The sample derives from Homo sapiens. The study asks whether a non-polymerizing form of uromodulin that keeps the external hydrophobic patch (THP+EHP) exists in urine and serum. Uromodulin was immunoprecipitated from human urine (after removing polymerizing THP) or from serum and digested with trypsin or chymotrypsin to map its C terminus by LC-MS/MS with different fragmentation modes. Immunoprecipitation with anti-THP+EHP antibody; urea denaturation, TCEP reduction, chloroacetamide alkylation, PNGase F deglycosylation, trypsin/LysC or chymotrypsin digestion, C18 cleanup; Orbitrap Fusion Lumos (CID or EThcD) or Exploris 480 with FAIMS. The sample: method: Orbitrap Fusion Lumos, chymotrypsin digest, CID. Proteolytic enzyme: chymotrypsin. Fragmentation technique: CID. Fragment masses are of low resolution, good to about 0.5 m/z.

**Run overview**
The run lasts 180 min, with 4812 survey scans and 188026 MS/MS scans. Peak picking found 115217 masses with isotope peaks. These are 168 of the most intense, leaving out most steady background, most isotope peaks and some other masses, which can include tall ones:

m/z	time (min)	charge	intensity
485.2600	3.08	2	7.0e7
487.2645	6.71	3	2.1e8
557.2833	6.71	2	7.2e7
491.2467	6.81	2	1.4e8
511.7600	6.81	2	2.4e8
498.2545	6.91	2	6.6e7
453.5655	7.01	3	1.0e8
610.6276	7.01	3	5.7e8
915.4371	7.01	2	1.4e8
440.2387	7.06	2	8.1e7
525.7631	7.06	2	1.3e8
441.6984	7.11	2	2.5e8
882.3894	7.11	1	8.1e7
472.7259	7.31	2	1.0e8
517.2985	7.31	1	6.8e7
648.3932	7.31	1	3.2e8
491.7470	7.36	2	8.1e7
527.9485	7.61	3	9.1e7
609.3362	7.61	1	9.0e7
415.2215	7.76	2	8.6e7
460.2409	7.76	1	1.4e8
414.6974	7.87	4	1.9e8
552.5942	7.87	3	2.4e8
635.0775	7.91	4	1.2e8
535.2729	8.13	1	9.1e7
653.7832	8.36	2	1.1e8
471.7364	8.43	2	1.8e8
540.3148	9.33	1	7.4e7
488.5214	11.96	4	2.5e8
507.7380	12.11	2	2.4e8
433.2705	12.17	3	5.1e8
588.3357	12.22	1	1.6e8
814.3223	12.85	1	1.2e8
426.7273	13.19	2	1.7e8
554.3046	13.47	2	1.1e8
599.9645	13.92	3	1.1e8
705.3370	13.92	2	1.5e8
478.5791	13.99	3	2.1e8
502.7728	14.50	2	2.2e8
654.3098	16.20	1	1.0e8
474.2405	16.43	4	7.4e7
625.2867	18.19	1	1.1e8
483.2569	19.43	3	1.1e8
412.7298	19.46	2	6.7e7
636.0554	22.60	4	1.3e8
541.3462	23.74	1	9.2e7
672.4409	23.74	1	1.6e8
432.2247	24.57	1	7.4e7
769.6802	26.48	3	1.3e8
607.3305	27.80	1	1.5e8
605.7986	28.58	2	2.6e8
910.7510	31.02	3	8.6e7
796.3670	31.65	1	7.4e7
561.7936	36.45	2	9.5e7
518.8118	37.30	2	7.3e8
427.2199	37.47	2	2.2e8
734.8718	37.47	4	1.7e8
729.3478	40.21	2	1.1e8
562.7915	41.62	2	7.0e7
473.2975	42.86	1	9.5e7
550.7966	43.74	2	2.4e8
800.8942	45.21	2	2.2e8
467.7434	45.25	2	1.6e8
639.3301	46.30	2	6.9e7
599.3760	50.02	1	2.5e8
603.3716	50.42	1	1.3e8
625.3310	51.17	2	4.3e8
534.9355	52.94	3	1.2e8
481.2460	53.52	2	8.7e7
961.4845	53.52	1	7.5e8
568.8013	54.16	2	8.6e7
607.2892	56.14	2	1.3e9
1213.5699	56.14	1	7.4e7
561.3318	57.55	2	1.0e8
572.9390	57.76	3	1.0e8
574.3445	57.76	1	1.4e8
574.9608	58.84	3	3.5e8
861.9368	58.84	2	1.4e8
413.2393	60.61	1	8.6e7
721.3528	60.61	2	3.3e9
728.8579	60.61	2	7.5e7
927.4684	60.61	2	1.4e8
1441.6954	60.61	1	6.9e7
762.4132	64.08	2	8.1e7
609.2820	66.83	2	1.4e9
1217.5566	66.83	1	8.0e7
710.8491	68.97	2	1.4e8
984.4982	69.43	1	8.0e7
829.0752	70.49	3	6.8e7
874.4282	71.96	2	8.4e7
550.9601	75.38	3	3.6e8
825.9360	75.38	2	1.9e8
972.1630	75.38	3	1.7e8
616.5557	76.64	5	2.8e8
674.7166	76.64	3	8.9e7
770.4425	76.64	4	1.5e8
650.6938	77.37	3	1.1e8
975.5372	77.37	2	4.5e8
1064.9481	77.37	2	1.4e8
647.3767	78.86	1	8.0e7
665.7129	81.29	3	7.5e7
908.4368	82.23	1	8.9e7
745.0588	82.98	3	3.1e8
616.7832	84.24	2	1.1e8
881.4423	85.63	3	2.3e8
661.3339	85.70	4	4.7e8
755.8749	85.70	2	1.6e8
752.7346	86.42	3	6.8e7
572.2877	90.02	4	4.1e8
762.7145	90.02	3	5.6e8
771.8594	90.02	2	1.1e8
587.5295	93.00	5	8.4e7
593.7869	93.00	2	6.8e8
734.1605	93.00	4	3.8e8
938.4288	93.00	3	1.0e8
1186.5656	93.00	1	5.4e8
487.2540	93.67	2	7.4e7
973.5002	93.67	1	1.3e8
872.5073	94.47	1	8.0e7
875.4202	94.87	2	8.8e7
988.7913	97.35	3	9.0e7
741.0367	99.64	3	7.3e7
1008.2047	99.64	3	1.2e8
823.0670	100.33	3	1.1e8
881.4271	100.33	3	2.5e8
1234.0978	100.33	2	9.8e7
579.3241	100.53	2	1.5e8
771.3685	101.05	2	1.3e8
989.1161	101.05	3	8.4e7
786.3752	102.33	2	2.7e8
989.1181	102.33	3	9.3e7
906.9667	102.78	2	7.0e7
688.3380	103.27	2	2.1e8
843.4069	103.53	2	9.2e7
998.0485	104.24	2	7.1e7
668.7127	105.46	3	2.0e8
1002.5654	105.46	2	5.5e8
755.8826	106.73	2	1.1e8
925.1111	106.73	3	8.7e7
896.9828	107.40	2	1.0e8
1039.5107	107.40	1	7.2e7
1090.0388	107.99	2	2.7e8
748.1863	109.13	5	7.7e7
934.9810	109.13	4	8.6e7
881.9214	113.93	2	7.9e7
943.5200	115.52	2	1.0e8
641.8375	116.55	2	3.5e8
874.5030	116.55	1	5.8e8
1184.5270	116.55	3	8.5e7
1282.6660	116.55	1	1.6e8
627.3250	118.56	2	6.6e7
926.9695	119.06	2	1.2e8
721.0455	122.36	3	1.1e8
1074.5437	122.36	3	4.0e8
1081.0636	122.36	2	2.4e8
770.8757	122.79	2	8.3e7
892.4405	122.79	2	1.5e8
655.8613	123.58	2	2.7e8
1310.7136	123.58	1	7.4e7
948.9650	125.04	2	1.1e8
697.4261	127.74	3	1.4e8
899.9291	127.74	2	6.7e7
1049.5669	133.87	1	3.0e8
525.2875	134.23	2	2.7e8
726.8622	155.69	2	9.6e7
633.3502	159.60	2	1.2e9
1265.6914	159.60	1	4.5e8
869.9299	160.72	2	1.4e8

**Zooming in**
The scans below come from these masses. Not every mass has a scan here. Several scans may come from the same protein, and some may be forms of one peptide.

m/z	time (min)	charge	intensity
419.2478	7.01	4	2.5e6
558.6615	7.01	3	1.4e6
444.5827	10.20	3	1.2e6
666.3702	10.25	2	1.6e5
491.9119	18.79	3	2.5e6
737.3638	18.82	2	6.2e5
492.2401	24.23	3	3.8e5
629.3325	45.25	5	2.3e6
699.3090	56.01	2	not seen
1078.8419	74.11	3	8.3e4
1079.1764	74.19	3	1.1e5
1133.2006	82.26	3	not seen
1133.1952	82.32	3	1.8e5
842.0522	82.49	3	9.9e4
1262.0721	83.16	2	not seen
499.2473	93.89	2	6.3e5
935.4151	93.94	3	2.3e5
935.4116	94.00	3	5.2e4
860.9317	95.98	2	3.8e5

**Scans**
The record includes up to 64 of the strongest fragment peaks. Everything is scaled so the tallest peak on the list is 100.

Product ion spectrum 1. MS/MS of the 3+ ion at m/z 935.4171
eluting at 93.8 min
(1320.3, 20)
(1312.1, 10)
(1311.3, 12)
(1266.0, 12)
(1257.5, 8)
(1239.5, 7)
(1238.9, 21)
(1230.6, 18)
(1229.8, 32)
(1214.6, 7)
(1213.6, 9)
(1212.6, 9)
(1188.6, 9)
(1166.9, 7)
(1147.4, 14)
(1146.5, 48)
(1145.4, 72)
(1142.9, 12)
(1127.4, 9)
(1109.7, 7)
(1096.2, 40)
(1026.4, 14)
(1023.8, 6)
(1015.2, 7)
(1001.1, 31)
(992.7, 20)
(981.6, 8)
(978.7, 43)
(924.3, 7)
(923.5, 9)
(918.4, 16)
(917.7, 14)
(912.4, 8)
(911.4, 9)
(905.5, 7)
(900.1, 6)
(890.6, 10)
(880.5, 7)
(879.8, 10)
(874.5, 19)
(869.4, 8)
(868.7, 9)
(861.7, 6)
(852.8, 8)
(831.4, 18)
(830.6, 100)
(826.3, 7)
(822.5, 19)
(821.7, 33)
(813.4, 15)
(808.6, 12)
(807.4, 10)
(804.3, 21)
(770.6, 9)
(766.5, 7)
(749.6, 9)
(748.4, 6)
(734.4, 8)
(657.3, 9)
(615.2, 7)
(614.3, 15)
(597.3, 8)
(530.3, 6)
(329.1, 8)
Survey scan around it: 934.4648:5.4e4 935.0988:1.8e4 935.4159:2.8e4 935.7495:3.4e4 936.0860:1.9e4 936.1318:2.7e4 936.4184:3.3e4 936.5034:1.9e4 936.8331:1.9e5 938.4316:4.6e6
Peak assignments: y2 (329.1), y7 (804.3), y10 (1145.4), y15++ (890.6), y19++ (1096.2), b5 (614.3), b8 (911.4), b13++ (766.5), b14++ (830.6), b17++ (1001.1), b22++ (1238.9), b23++ (1320.3), y8-NH3 (918.4), y10-H2O (1127.4), b5-NH3 (597.3), b14-H2O++ (821.7), b22-H2O++ (1229.8), b23-H2O++ (1311.3), y21++ or b10 (1188.6), b5 isotope (615.2), y10 isotope (1146.5)
Peptide call: QWNGQPAENYKNTQPIMN(deam)TN(deam)GSYF
Estimated confidence: very likely, 85%

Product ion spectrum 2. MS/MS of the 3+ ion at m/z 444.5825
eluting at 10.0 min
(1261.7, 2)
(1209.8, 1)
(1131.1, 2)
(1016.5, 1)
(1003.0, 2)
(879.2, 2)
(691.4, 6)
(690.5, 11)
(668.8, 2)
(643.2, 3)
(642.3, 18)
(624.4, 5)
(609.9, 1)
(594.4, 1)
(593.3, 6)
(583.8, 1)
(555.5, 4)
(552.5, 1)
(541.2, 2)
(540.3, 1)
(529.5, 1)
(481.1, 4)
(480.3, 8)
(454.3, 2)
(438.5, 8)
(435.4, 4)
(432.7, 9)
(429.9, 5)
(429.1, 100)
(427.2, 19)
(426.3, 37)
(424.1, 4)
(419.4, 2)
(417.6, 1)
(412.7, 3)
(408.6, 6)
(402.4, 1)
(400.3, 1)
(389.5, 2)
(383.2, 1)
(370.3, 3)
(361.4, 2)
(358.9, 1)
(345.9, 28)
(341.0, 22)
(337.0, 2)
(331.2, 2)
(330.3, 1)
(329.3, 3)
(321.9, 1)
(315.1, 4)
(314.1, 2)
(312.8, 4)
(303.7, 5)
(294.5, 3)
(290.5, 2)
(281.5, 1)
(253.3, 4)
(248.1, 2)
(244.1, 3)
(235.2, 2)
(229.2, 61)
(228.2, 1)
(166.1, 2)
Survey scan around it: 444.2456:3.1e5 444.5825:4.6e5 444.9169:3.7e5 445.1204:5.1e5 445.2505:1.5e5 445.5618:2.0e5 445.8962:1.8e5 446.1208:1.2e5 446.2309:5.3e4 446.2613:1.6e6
Peak assignments: y2 (253.3), y4 (480.3), y5 (593.3), y6 (690.5), y6++ (345.9), b5 (555.5), b6 (642.3), b7++ (370.3), b6-H2O (624.4), b6-H2O++ (312.8), b7-H2O++ (361.4), a4 or b8++ (426.3), prec-H2O+++ (438.5), y5 isotope (594.4), b6 isotope (643.2), y6 isotope (691.4)
Peptide call: HKTSTSPIVKSF
Estimated confidence: near certain, 99%

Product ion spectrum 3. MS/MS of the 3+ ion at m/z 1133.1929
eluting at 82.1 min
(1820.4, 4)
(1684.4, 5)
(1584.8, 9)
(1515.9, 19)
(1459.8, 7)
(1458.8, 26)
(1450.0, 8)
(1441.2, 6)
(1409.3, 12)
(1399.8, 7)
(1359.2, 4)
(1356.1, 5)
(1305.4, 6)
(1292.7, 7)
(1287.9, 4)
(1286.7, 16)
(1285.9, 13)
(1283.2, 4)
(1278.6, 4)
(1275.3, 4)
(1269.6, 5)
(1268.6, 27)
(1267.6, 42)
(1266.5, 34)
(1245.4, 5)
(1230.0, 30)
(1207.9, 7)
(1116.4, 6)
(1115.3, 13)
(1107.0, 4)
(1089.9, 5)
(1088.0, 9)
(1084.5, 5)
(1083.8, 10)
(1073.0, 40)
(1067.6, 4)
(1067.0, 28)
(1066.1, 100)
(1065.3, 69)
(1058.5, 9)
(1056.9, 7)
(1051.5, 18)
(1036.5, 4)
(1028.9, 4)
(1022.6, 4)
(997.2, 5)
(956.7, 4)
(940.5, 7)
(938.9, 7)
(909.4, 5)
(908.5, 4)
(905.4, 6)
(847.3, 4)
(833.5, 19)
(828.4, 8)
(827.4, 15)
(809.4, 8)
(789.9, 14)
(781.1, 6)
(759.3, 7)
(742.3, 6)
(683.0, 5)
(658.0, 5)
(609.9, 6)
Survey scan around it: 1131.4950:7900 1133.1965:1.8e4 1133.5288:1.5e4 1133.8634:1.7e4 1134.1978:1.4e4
Peak assignments: y8 (940.5), y24++ (1285.9), y31++ (1584.8), b9 (827.4), b14++ (683.0), b16++ (789.9), b17++ (833.5), b21++ (1028.9), b25++ (1230.0), b30++ (1458.8), b31++ (1515.9), y9-NH3 (1036.5), b9-H2O (809.4), b27-H2O++ (1292.7), b9 isotope (828.4)
Peptide call: TQPPSASGTPGQRVTISC(cam)SGSSSNIGSNTVNWY
Estimated confidence: very likely, 90%
Source protein: Immunoglobulin lambda variable 1-44 (IGLV1-44, P01699)

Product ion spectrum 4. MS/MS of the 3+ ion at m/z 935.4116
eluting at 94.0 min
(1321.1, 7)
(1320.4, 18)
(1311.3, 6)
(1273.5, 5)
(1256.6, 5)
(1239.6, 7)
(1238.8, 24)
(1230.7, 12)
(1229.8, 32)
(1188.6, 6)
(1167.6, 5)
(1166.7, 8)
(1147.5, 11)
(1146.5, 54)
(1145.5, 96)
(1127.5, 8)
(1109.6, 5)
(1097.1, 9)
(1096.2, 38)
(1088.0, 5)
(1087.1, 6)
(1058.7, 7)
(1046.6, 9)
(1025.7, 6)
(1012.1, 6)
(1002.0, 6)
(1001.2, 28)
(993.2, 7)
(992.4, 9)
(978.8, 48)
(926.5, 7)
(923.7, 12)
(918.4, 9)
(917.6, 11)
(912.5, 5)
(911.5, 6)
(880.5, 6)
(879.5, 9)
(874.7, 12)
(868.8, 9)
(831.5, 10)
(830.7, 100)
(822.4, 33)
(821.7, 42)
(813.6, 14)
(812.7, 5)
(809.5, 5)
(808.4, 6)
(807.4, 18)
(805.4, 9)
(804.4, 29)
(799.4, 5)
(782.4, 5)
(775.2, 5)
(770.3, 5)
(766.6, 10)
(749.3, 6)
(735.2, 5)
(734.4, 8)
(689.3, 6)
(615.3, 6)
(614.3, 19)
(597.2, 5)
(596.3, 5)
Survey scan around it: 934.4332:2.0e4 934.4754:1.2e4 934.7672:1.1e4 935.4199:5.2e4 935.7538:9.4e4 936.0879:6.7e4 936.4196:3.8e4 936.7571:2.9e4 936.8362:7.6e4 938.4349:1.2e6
The same precursor as scan 1 and at about the same time. The peaks in common include scan 1's b13++, b14++, b17++, b22++, b23++, y7, y10 and y19++.
Peak assignments: y6 (689.3), y7 (804.4), y10 (1145.5), y11 (1273.5), y17++ (1012.1), y19++ (1096.2), b5 (614.3), b7 (782.4), b8 (911.5), b13++ (766.6), b14++ (830.7), b17++ (1001.2), b20++ (1166.7), b22++ (1238.8), b23++ (1320.4), y10-H2O (1127.5), b5-H2O (596.3), b5-NH3 (597.2), b22-H2O++ (1229.8), b5 isotope (615.3), y7 isotope (805.4), b8 isotope (912.5), y10 isotope (1146.5)
Peptide call: QWNGQPAENYKNTQPIMN(deam)TN(deam)GSYF
Estimated confidence: very likely, 90%

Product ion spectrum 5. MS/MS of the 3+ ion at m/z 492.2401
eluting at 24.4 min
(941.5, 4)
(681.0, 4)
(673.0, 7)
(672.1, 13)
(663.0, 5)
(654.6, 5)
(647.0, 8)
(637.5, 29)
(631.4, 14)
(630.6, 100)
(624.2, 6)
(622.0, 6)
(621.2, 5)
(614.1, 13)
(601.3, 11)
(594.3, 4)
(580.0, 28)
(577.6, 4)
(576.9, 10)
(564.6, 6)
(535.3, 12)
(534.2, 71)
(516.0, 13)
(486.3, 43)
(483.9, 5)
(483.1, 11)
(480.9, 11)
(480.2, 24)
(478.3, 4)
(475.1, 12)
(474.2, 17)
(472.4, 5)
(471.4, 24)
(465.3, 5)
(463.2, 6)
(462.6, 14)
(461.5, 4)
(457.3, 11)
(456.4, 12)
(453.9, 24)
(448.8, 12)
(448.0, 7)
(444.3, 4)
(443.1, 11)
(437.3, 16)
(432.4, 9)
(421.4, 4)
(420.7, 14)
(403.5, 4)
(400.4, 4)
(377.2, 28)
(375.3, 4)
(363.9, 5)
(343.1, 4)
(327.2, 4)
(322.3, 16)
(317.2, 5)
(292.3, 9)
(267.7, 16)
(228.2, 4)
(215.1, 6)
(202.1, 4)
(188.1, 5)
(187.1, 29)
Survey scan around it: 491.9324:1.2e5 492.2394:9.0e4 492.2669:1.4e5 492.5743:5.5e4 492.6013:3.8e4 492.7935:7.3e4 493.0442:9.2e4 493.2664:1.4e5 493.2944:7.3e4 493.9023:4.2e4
Peak assignments: y2 (322.3), y3 (437.3), y4 (534.2), y4++ (267.7), y9++ (516.0), y10++ (580.0), y11++ (637.5), b2 (202.1), b3 (317.2), b5 (601.3), b9 (941.5), b9++ (471.4), prec-H2O+++ (486.3), y4 isotope (535.3)
Peptide call: SNN(deam)QRPSGVPDRF
Estimated confidence: toss-up, 60%
Also possible: SNNQ(deam)RPSGVPDRF, long shot, 35%
Positional isomers that this scan does not fully resolve.
Source protein: Immunoglobulin lambda variable 1-44 (IGLV1-44, P01699) (or a close relative)

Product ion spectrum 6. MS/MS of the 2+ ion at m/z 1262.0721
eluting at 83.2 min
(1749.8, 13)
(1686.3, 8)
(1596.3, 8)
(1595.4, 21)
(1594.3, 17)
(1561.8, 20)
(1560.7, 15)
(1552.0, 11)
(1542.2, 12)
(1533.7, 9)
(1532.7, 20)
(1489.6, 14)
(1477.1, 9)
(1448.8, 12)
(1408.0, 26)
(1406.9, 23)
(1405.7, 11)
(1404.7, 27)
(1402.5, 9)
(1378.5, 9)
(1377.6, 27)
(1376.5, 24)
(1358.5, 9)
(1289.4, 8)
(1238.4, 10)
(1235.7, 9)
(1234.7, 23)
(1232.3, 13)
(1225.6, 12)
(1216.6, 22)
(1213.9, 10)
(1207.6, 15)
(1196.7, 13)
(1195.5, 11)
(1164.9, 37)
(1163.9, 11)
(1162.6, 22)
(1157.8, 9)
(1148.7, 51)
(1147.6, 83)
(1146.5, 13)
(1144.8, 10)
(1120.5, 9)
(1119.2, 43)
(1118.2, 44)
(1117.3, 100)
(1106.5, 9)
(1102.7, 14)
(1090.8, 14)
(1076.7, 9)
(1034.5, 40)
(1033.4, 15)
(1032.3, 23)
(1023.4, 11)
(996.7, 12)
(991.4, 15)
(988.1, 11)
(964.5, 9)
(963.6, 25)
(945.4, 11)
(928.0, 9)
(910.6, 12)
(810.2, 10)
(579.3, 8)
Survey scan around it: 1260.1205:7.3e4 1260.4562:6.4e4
Peak assignments: y8 (991.4), y11 (1289.4), y12 (1376.5), y13 (1489.6), y14 (1560.7), y22++ (1146.5), b11 (963.6), b12 (1034.5), b13 (1147.6), b14 (1234.7), b16 (1404.7), b17 (1532.7), b11-H2O (945.4), b14-H2O (1216.6), b11 isotope (964.5), b13 isotope (1148.7), b14 isotope (1235.7), b16 isotope (1405.7), b17 isotope (1533.7)
Peptide call: SGSKSGTSASLAISGLQSEDEADYY
Estimated confidence: very likely, 90%
Source protein: Immunoglobulin lambda variable 1-44 (IGLV1-44, P01699) (or a close relative)

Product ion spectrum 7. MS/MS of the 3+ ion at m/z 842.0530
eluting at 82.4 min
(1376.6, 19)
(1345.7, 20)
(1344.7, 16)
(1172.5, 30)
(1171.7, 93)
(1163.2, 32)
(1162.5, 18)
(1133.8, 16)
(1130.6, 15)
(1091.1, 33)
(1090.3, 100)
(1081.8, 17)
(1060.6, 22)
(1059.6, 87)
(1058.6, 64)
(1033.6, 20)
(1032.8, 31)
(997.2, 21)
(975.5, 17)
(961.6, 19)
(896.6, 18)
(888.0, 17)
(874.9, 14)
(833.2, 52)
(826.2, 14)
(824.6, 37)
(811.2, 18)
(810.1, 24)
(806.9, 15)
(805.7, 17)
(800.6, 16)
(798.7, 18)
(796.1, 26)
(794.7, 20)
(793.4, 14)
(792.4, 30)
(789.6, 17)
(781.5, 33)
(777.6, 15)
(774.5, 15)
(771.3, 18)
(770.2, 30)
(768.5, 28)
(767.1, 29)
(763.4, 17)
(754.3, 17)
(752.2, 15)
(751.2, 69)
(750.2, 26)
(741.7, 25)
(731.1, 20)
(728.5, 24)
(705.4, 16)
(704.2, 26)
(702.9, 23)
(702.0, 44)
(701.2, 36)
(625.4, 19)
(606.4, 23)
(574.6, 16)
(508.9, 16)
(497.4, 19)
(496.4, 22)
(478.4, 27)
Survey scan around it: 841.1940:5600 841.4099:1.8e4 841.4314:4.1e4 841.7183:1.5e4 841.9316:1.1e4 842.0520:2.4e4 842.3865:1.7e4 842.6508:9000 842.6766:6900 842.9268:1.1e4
Peak assignments: y12 (1376.6), b9 (763.4), b13++ (574.6), b17++ (767.1), b19++ (874.9), b21++ (997.2), b22++ (1032.8), b23++ (1090.3), b24++ (1171.7), b12-H2O++ (508.9)
Peptide call: SGSKSGTSASLAISGLQSEDEADYY picked at isotope +1
Estimated confidence: very likely, 90%
Source protein: Immunoglobulin lambda variable 1-44 (IGLV1-44, P01699) (or a close relative)

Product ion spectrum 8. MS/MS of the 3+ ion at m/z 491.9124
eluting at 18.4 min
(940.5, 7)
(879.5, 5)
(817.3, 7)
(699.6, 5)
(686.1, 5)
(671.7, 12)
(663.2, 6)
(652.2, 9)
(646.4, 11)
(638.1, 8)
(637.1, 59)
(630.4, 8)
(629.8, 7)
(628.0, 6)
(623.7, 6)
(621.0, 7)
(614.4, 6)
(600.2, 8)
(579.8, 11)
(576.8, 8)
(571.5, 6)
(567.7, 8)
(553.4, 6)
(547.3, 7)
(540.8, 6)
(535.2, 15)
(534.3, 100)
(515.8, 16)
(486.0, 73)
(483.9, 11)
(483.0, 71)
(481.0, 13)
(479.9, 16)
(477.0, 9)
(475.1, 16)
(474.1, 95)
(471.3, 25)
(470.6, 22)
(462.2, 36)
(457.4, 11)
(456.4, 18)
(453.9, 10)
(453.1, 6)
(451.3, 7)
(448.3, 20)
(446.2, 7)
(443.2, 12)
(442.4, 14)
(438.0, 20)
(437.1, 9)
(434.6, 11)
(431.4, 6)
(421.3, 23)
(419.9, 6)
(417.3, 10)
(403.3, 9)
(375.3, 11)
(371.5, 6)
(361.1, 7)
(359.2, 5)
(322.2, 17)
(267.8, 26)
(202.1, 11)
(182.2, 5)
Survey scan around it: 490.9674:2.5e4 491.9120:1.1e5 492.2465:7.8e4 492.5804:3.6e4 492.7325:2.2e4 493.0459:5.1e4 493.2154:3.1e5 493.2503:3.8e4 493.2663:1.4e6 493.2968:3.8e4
Peak assignments: y2 (322.2), y4 (534.3), y4++ (267.8), y8++ (438.0), y9++ (515.8), y10++ (579.8), y11++ (637.1), b2 (202.1), b5 (600.2), b8++ (421.3), b9 (940.5), b11++ (576.8), y3 or b12+++ (437.1), prec-H2O+++ (486.0), y4 isotope (535.2)
Peptide call: SNNQRPSGVPDRF
Estimated confidence: near certain, 99%
Source protein: Immunoglobulin lambda variable 1-44 (IGLV1-44, P01699) (or a close relative)

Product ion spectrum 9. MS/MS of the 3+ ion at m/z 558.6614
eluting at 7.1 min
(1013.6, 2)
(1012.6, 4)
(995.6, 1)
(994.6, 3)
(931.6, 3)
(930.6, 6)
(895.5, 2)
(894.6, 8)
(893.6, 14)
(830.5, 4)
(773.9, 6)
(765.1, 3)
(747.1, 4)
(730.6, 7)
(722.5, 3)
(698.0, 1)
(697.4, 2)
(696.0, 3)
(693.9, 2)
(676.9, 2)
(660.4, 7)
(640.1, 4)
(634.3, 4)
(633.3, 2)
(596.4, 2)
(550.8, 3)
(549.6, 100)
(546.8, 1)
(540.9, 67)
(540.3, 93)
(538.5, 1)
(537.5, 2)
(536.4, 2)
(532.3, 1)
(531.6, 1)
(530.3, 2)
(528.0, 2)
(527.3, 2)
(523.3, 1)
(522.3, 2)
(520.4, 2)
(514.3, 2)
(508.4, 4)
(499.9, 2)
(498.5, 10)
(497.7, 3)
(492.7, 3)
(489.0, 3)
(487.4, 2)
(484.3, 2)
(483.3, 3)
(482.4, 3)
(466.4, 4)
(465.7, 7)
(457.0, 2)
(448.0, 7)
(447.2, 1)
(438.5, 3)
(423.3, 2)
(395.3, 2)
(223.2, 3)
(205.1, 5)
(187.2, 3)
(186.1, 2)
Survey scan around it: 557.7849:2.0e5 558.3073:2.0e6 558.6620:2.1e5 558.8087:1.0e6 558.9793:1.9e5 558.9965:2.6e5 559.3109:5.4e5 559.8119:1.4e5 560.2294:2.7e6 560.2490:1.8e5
Peak assignments: y9++ (508.4), y13++ (730.6), b10++ (549.6), b13++ (697.4), b14++ (747.1), b14+++ (498.5), b10-H2O++ (540.3), a2 (187.2)
Peptide call: TISKTKGRPKAPQVY
Estimated confidence: near certain, 99%

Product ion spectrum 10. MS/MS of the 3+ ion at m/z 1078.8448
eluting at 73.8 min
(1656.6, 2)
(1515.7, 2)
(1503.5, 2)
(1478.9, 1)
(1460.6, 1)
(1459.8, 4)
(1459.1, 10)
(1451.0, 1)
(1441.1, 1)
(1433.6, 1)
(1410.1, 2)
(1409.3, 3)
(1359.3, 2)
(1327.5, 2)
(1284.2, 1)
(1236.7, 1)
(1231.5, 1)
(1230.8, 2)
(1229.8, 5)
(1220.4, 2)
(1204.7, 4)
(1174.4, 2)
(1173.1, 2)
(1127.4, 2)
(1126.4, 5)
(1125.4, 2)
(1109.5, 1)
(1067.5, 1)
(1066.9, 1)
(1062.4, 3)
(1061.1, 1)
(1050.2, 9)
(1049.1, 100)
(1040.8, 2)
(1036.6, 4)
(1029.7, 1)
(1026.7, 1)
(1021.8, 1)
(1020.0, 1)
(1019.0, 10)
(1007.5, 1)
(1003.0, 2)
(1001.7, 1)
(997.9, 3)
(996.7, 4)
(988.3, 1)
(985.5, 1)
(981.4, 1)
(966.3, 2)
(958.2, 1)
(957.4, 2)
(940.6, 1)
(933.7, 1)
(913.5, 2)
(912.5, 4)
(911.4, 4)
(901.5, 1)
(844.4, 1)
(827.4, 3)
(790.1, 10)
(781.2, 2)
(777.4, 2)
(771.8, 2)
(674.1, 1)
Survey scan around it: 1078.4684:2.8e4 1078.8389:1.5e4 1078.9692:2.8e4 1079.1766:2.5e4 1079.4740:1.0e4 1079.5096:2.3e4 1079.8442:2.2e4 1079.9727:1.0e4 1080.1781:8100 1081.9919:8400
Compared with scan 3, this peptide measures about 163.04 Da lighter. Shared peaks include that scan's b9, b16++, b25++ and b30++. Shifted by that mass, divided by the ion's charge: scan 3's y8 to 777.4 (y7 here), y24++ to 1204.7 (y23++ here).
Peak assignments: y7 (777.4), y23++ (1204.7), y26++ (1327.5), b9 (827.4), b16++ (790.1), b25++ (1229.8), b29++ (1409.3), b30++ (1459.1)
Peptide call: TQPPSASGTPGQRVTISC(cam)SGSSSNIGSNTVNW
Estimated confidence: very likely, 90%
Source protein: Immunoglobulin lambda variable 1-44 (IGLV1-44, P01699)

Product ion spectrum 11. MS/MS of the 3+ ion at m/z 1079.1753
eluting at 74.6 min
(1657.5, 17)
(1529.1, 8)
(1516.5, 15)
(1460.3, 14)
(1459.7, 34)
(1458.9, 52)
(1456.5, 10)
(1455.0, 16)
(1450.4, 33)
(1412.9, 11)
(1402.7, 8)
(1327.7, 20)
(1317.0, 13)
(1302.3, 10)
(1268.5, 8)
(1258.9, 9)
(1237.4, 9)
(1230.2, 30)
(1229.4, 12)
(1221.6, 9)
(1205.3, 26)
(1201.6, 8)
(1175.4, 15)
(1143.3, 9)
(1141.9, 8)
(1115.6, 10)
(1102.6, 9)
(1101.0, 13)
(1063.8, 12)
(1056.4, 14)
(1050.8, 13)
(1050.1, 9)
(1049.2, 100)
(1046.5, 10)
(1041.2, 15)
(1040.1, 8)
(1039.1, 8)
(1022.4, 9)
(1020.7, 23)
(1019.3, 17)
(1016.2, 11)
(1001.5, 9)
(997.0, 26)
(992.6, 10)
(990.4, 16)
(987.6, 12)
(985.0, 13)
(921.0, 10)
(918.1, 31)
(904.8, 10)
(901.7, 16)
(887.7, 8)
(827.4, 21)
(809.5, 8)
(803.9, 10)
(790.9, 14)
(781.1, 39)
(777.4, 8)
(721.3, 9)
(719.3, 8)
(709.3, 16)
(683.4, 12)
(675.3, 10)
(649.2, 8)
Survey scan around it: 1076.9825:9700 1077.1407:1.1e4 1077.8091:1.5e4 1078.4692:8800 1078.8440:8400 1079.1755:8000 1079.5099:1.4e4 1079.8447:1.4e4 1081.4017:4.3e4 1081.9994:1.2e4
Peak assignments: y7 (777.4), y16 (1657.5), y23++ (1205.3), y26++ (1327.7), b9 (827.4), b25++ (1230.2), b26++ (1258.9), b27++ (1302.3), b30++ (1458.9), b31++ (1516.5), b8-NH3 (709.3), b9-H2O (809.5), b16-H2O++ (781.1), b30-H2O++ (1450.4)
Peptide call: TQPPSASGTPGQRVTISC(cam)SGSSSN(deam)IGSNTVNW
Estimated confidence: long shot, 25%
Also possible: TQPPSASGTPGQ(deam)RVTISC(cam)SGSSSNIGSNTVNW, long shot, 20%; TQPPSASGTPGQRVTISC(cam)SGSSSNIGSNTVN(deam)W, long shot, 15%; TQPPSASGTPGQRVTISC(cam)SGSSSNIGSN(deam)TVNW, long shot, 10%
Positional isomers that this scan does not fully resolve.
Source protein: Immunoglobulin lambda variable 1-44 (IGLV1-44, P01699), if the peptide is right

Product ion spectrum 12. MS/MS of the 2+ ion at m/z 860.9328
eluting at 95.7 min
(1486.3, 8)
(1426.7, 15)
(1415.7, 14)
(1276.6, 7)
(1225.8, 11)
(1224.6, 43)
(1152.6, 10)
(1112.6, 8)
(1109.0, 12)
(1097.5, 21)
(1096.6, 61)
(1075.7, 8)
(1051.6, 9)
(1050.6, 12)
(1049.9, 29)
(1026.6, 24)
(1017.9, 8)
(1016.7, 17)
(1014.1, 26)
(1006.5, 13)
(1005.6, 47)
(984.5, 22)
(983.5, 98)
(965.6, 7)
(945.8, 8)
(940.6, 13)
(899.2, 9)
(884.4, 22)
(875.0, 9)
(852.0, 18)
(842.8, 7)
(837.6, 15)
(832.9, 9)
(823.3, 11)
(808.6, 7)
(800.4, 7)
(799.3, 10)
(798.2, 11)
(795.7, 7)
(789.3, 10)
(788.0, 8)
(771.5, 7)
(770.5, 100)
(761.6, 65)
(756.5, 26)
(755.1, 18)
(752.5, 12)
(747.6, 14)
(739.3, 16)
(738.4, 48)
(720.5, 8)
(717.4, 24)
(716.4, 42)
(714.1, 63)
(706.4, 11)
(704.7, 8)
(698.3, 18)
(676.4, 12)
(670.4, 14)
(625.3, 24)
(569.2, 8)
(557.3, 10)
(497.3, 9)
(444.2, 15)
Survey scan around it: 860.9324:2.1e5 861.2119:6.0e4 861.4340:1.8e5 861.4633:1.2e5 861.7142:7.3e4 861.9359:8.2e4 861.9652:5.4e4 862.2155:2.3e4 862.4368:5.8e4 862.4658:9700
Peak assignments: y4 (497.3), y5 (625.3), y6 (738.4), y9 (1005.6), y10 (1152.6), b6 (569.2), b7 (716.4), b9 (884.4), b10 (983.5), b11 (1096.6), b12 (1224.6), b14 (1426.7), b14++ (714.1), b15++ (770.5), y6-H2O (720.5), y15-H2O++ (808.6), b7-H2O (698.3), b10-H2O (965.6), prec-H2O++ (852.0), b7 isotope (717.4), y6 isotope (739.3), b10 isotope (984.5), y9 isotope (1006.5), b11 isotope (1097.5)
Peptide call: SSGVHTFPAVLQSDLY
Estimated confidence: near certain, 99%

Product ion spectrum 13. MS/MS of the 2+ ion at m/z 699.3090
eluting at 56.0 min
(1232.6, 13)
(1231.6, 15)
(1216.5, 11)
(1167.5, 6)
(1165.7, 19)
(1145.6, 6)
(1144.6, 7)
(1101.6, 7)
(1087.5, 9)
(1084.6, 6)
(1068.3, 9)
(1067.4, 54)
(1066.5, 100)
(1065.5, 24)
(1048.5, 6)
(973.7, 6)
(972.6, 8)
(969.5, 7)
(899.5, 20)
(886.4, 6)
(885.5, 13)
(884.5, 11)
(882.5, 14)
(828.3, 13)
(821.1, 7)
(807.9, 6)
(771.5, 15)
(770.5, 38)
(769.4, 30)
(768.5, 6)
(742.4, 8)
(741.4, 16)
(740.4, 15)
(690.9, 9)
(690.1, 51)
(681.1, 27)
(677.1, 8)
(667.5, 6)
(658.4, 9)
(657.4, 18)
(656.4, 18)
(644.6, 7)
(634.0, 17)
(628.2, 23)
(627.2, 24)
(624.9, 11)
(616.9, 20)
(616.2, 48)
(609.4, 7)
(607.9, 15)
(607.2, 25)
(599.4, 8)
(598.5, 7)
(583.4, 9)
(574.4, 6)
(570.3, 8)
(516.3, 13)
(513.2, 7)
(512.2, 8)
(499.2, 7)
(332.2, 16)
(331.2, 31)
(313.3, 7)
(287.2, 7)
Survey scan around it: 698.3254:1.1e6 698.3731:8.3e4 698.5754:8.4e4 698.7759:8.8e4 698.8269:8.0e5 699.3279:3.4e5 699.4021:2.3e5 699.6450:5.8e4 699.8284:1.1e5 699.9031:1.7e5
Peak assignments: y6 (741.4), y7 (828.3), b6 (570.3), b11 (1101.6), b12 (1216.5), b8-H2O (768.5), b8-NH3 (769.4), b9-NH3 (884.5), b11-NH3 (1084.6), prec-H2O++ (690.1), y6 isotope (742.4)
Peptide call: AISGLQSEDEADY
Estimated confidence: very likely, 90%
Source protein: Immunoglobulin lambda variable 1-44 (IGLV1-44, P01699) (or a close relative)

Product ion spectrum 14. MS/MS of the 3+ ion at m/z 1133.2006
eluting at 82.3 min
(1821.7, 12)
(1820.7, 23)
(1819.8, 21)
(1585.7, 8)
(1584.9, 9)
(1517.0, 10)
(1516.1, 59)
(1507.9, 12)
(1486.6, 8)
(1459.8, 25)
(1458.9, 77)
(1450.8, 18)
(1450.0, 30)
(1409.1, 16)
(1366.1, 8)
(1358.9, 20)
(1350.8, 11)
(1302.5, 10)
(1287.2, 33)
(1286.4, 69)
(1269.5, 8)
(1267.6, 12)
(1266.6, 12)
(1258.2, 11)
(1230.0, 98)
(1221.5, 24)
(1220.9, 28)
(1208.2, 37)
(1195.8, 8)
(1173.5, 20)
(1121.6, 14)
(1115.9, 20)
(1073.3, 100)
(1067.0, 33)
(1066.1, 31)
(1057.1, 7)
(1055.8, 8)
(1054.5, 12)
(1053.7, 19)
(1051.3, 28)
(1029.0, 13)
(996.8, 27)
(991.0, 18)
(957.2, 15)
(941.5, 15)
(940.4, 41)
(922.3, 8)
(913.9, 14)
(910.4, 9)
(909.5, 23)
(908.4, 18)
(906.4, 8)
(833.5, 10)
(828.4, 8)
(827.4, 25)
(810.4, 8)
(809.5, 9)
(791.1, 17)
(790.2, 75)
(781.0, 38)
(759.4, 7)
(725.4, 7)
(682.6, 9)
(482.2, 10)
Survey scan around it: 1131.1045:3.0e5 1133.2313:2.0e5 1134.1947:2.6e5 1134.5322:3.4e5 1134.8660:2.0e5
The same precursor as scan 3 and at about the same time. Shared peaks include that scan's b17++, b21++, b25++, b30++, b31++, y8, y24++ and y31++.
Peak assignments: y3 (482.2), y8 (940.4), y9 (1053.7), y17 (1819.8), y24++ (1286.4), y31++ (1584.9), b9 (827.4), b16++ (790.2), b17++ (833.5), b18++ (913.9), b19++ (957.2), b21++ (1029.0), b23++ (1115.9), b24++ (1173.5), b25++ (1230.0), b26++ (1258.2), b28++ (1358.9), b30++ (1458.9), b31++ (1516.1), y8-H2O (922.3), b9-H2O (809.5), b10-H2O (906.4), b16-H2O++ (781.0), b25-H2O++ (1220.9), b30-H2O++ (1450.0), b29++ or y27++ (1409.1), b9 isotope (828.4), y8 isotope (941.5), y9 isotope (1054.5), y17 isotope (1820.7)
Peptide call: TQPPSASGTPGQRVTISC(cam)SGSSSNIGSNTVNWY
Estimated confidence: very likely, 90%
Source protein: Immunoglobulin lambda variable 1-44 (IGLV1-44, P01699)

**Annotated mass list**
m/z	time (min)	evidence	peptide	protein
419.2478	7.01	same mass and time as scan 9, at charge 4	TISKTKGRPKAPQVY	-
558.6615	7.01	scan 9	TISKTKGRPKAPQVY	-
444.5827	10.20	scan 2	HKTSTSPIVKSF	-
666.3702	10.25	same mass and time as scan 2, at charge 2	HKTSTSPIVKSF	-
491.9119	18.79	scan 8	SNNQRPSGVPDRF	IGLV1-44 (or a close relative)
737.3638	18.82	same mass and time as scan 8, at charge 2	SNNQRPSGVPDRF	IGLV1-44 (or a close relative)
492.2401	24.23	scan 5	SNN(deam)QRPSGVPDRF (site uncertain)	IGLV1-44 (or a close relative)
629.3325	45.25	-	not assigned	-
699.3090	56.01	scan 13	AISGLQSEDEADY	IGLV1-44 (or a close relative)
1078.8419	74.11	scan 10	TQPPSASGTPGQRVTISC(cam)SGSSSNIGSNTVNW	IGLV1-44
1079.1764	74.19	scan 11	TQPPSASGTPGQRVTISC(cam)SGSSSN(deam)IGSNTVNW (only a guess)	IGLV1-44, if the peptide is right
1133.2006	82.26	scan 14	TQPPSASGTPGQRVTISC(cam)SGSSSNIGSNTVNWY	IGLV1-44
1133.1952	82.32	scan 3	TQPPSASGTPGQRVTISC(cam)SGSSSNIGSNTVNWY	IGLV1-44
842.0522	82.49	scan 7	SGSKSGTSASLAISGLQSEDEADYY picked at isotope +1	IGLV1-44 (or a close relative)
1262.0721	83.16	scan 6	SGSKSGTSASLAISGLQSEDEADYY	IGLV1-44 (or a close relative)
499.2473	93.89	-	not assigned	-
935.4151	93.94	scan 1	QWNGQPAENYKNTQPIMN(deam)TN(deam)GSYF	-
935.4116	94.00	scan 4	QWNGQPAENYKNTQPIMN(deam)TN(deam)GSYF	-
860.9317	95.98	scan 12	SSGVHTFPAVLQSDLY	-

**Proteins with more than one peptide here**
- Scans 3, 5, 6, 7, 8, 10, 13 and 14: 5 peptides of Immunoglobulin lambda variable 1-44 (IGLV1-44, P01699). These scans cover residues 24-56 and 70-107 of its 117 residues. 3 of the peptides could also come from a close relative. Scan 11 may belong here too.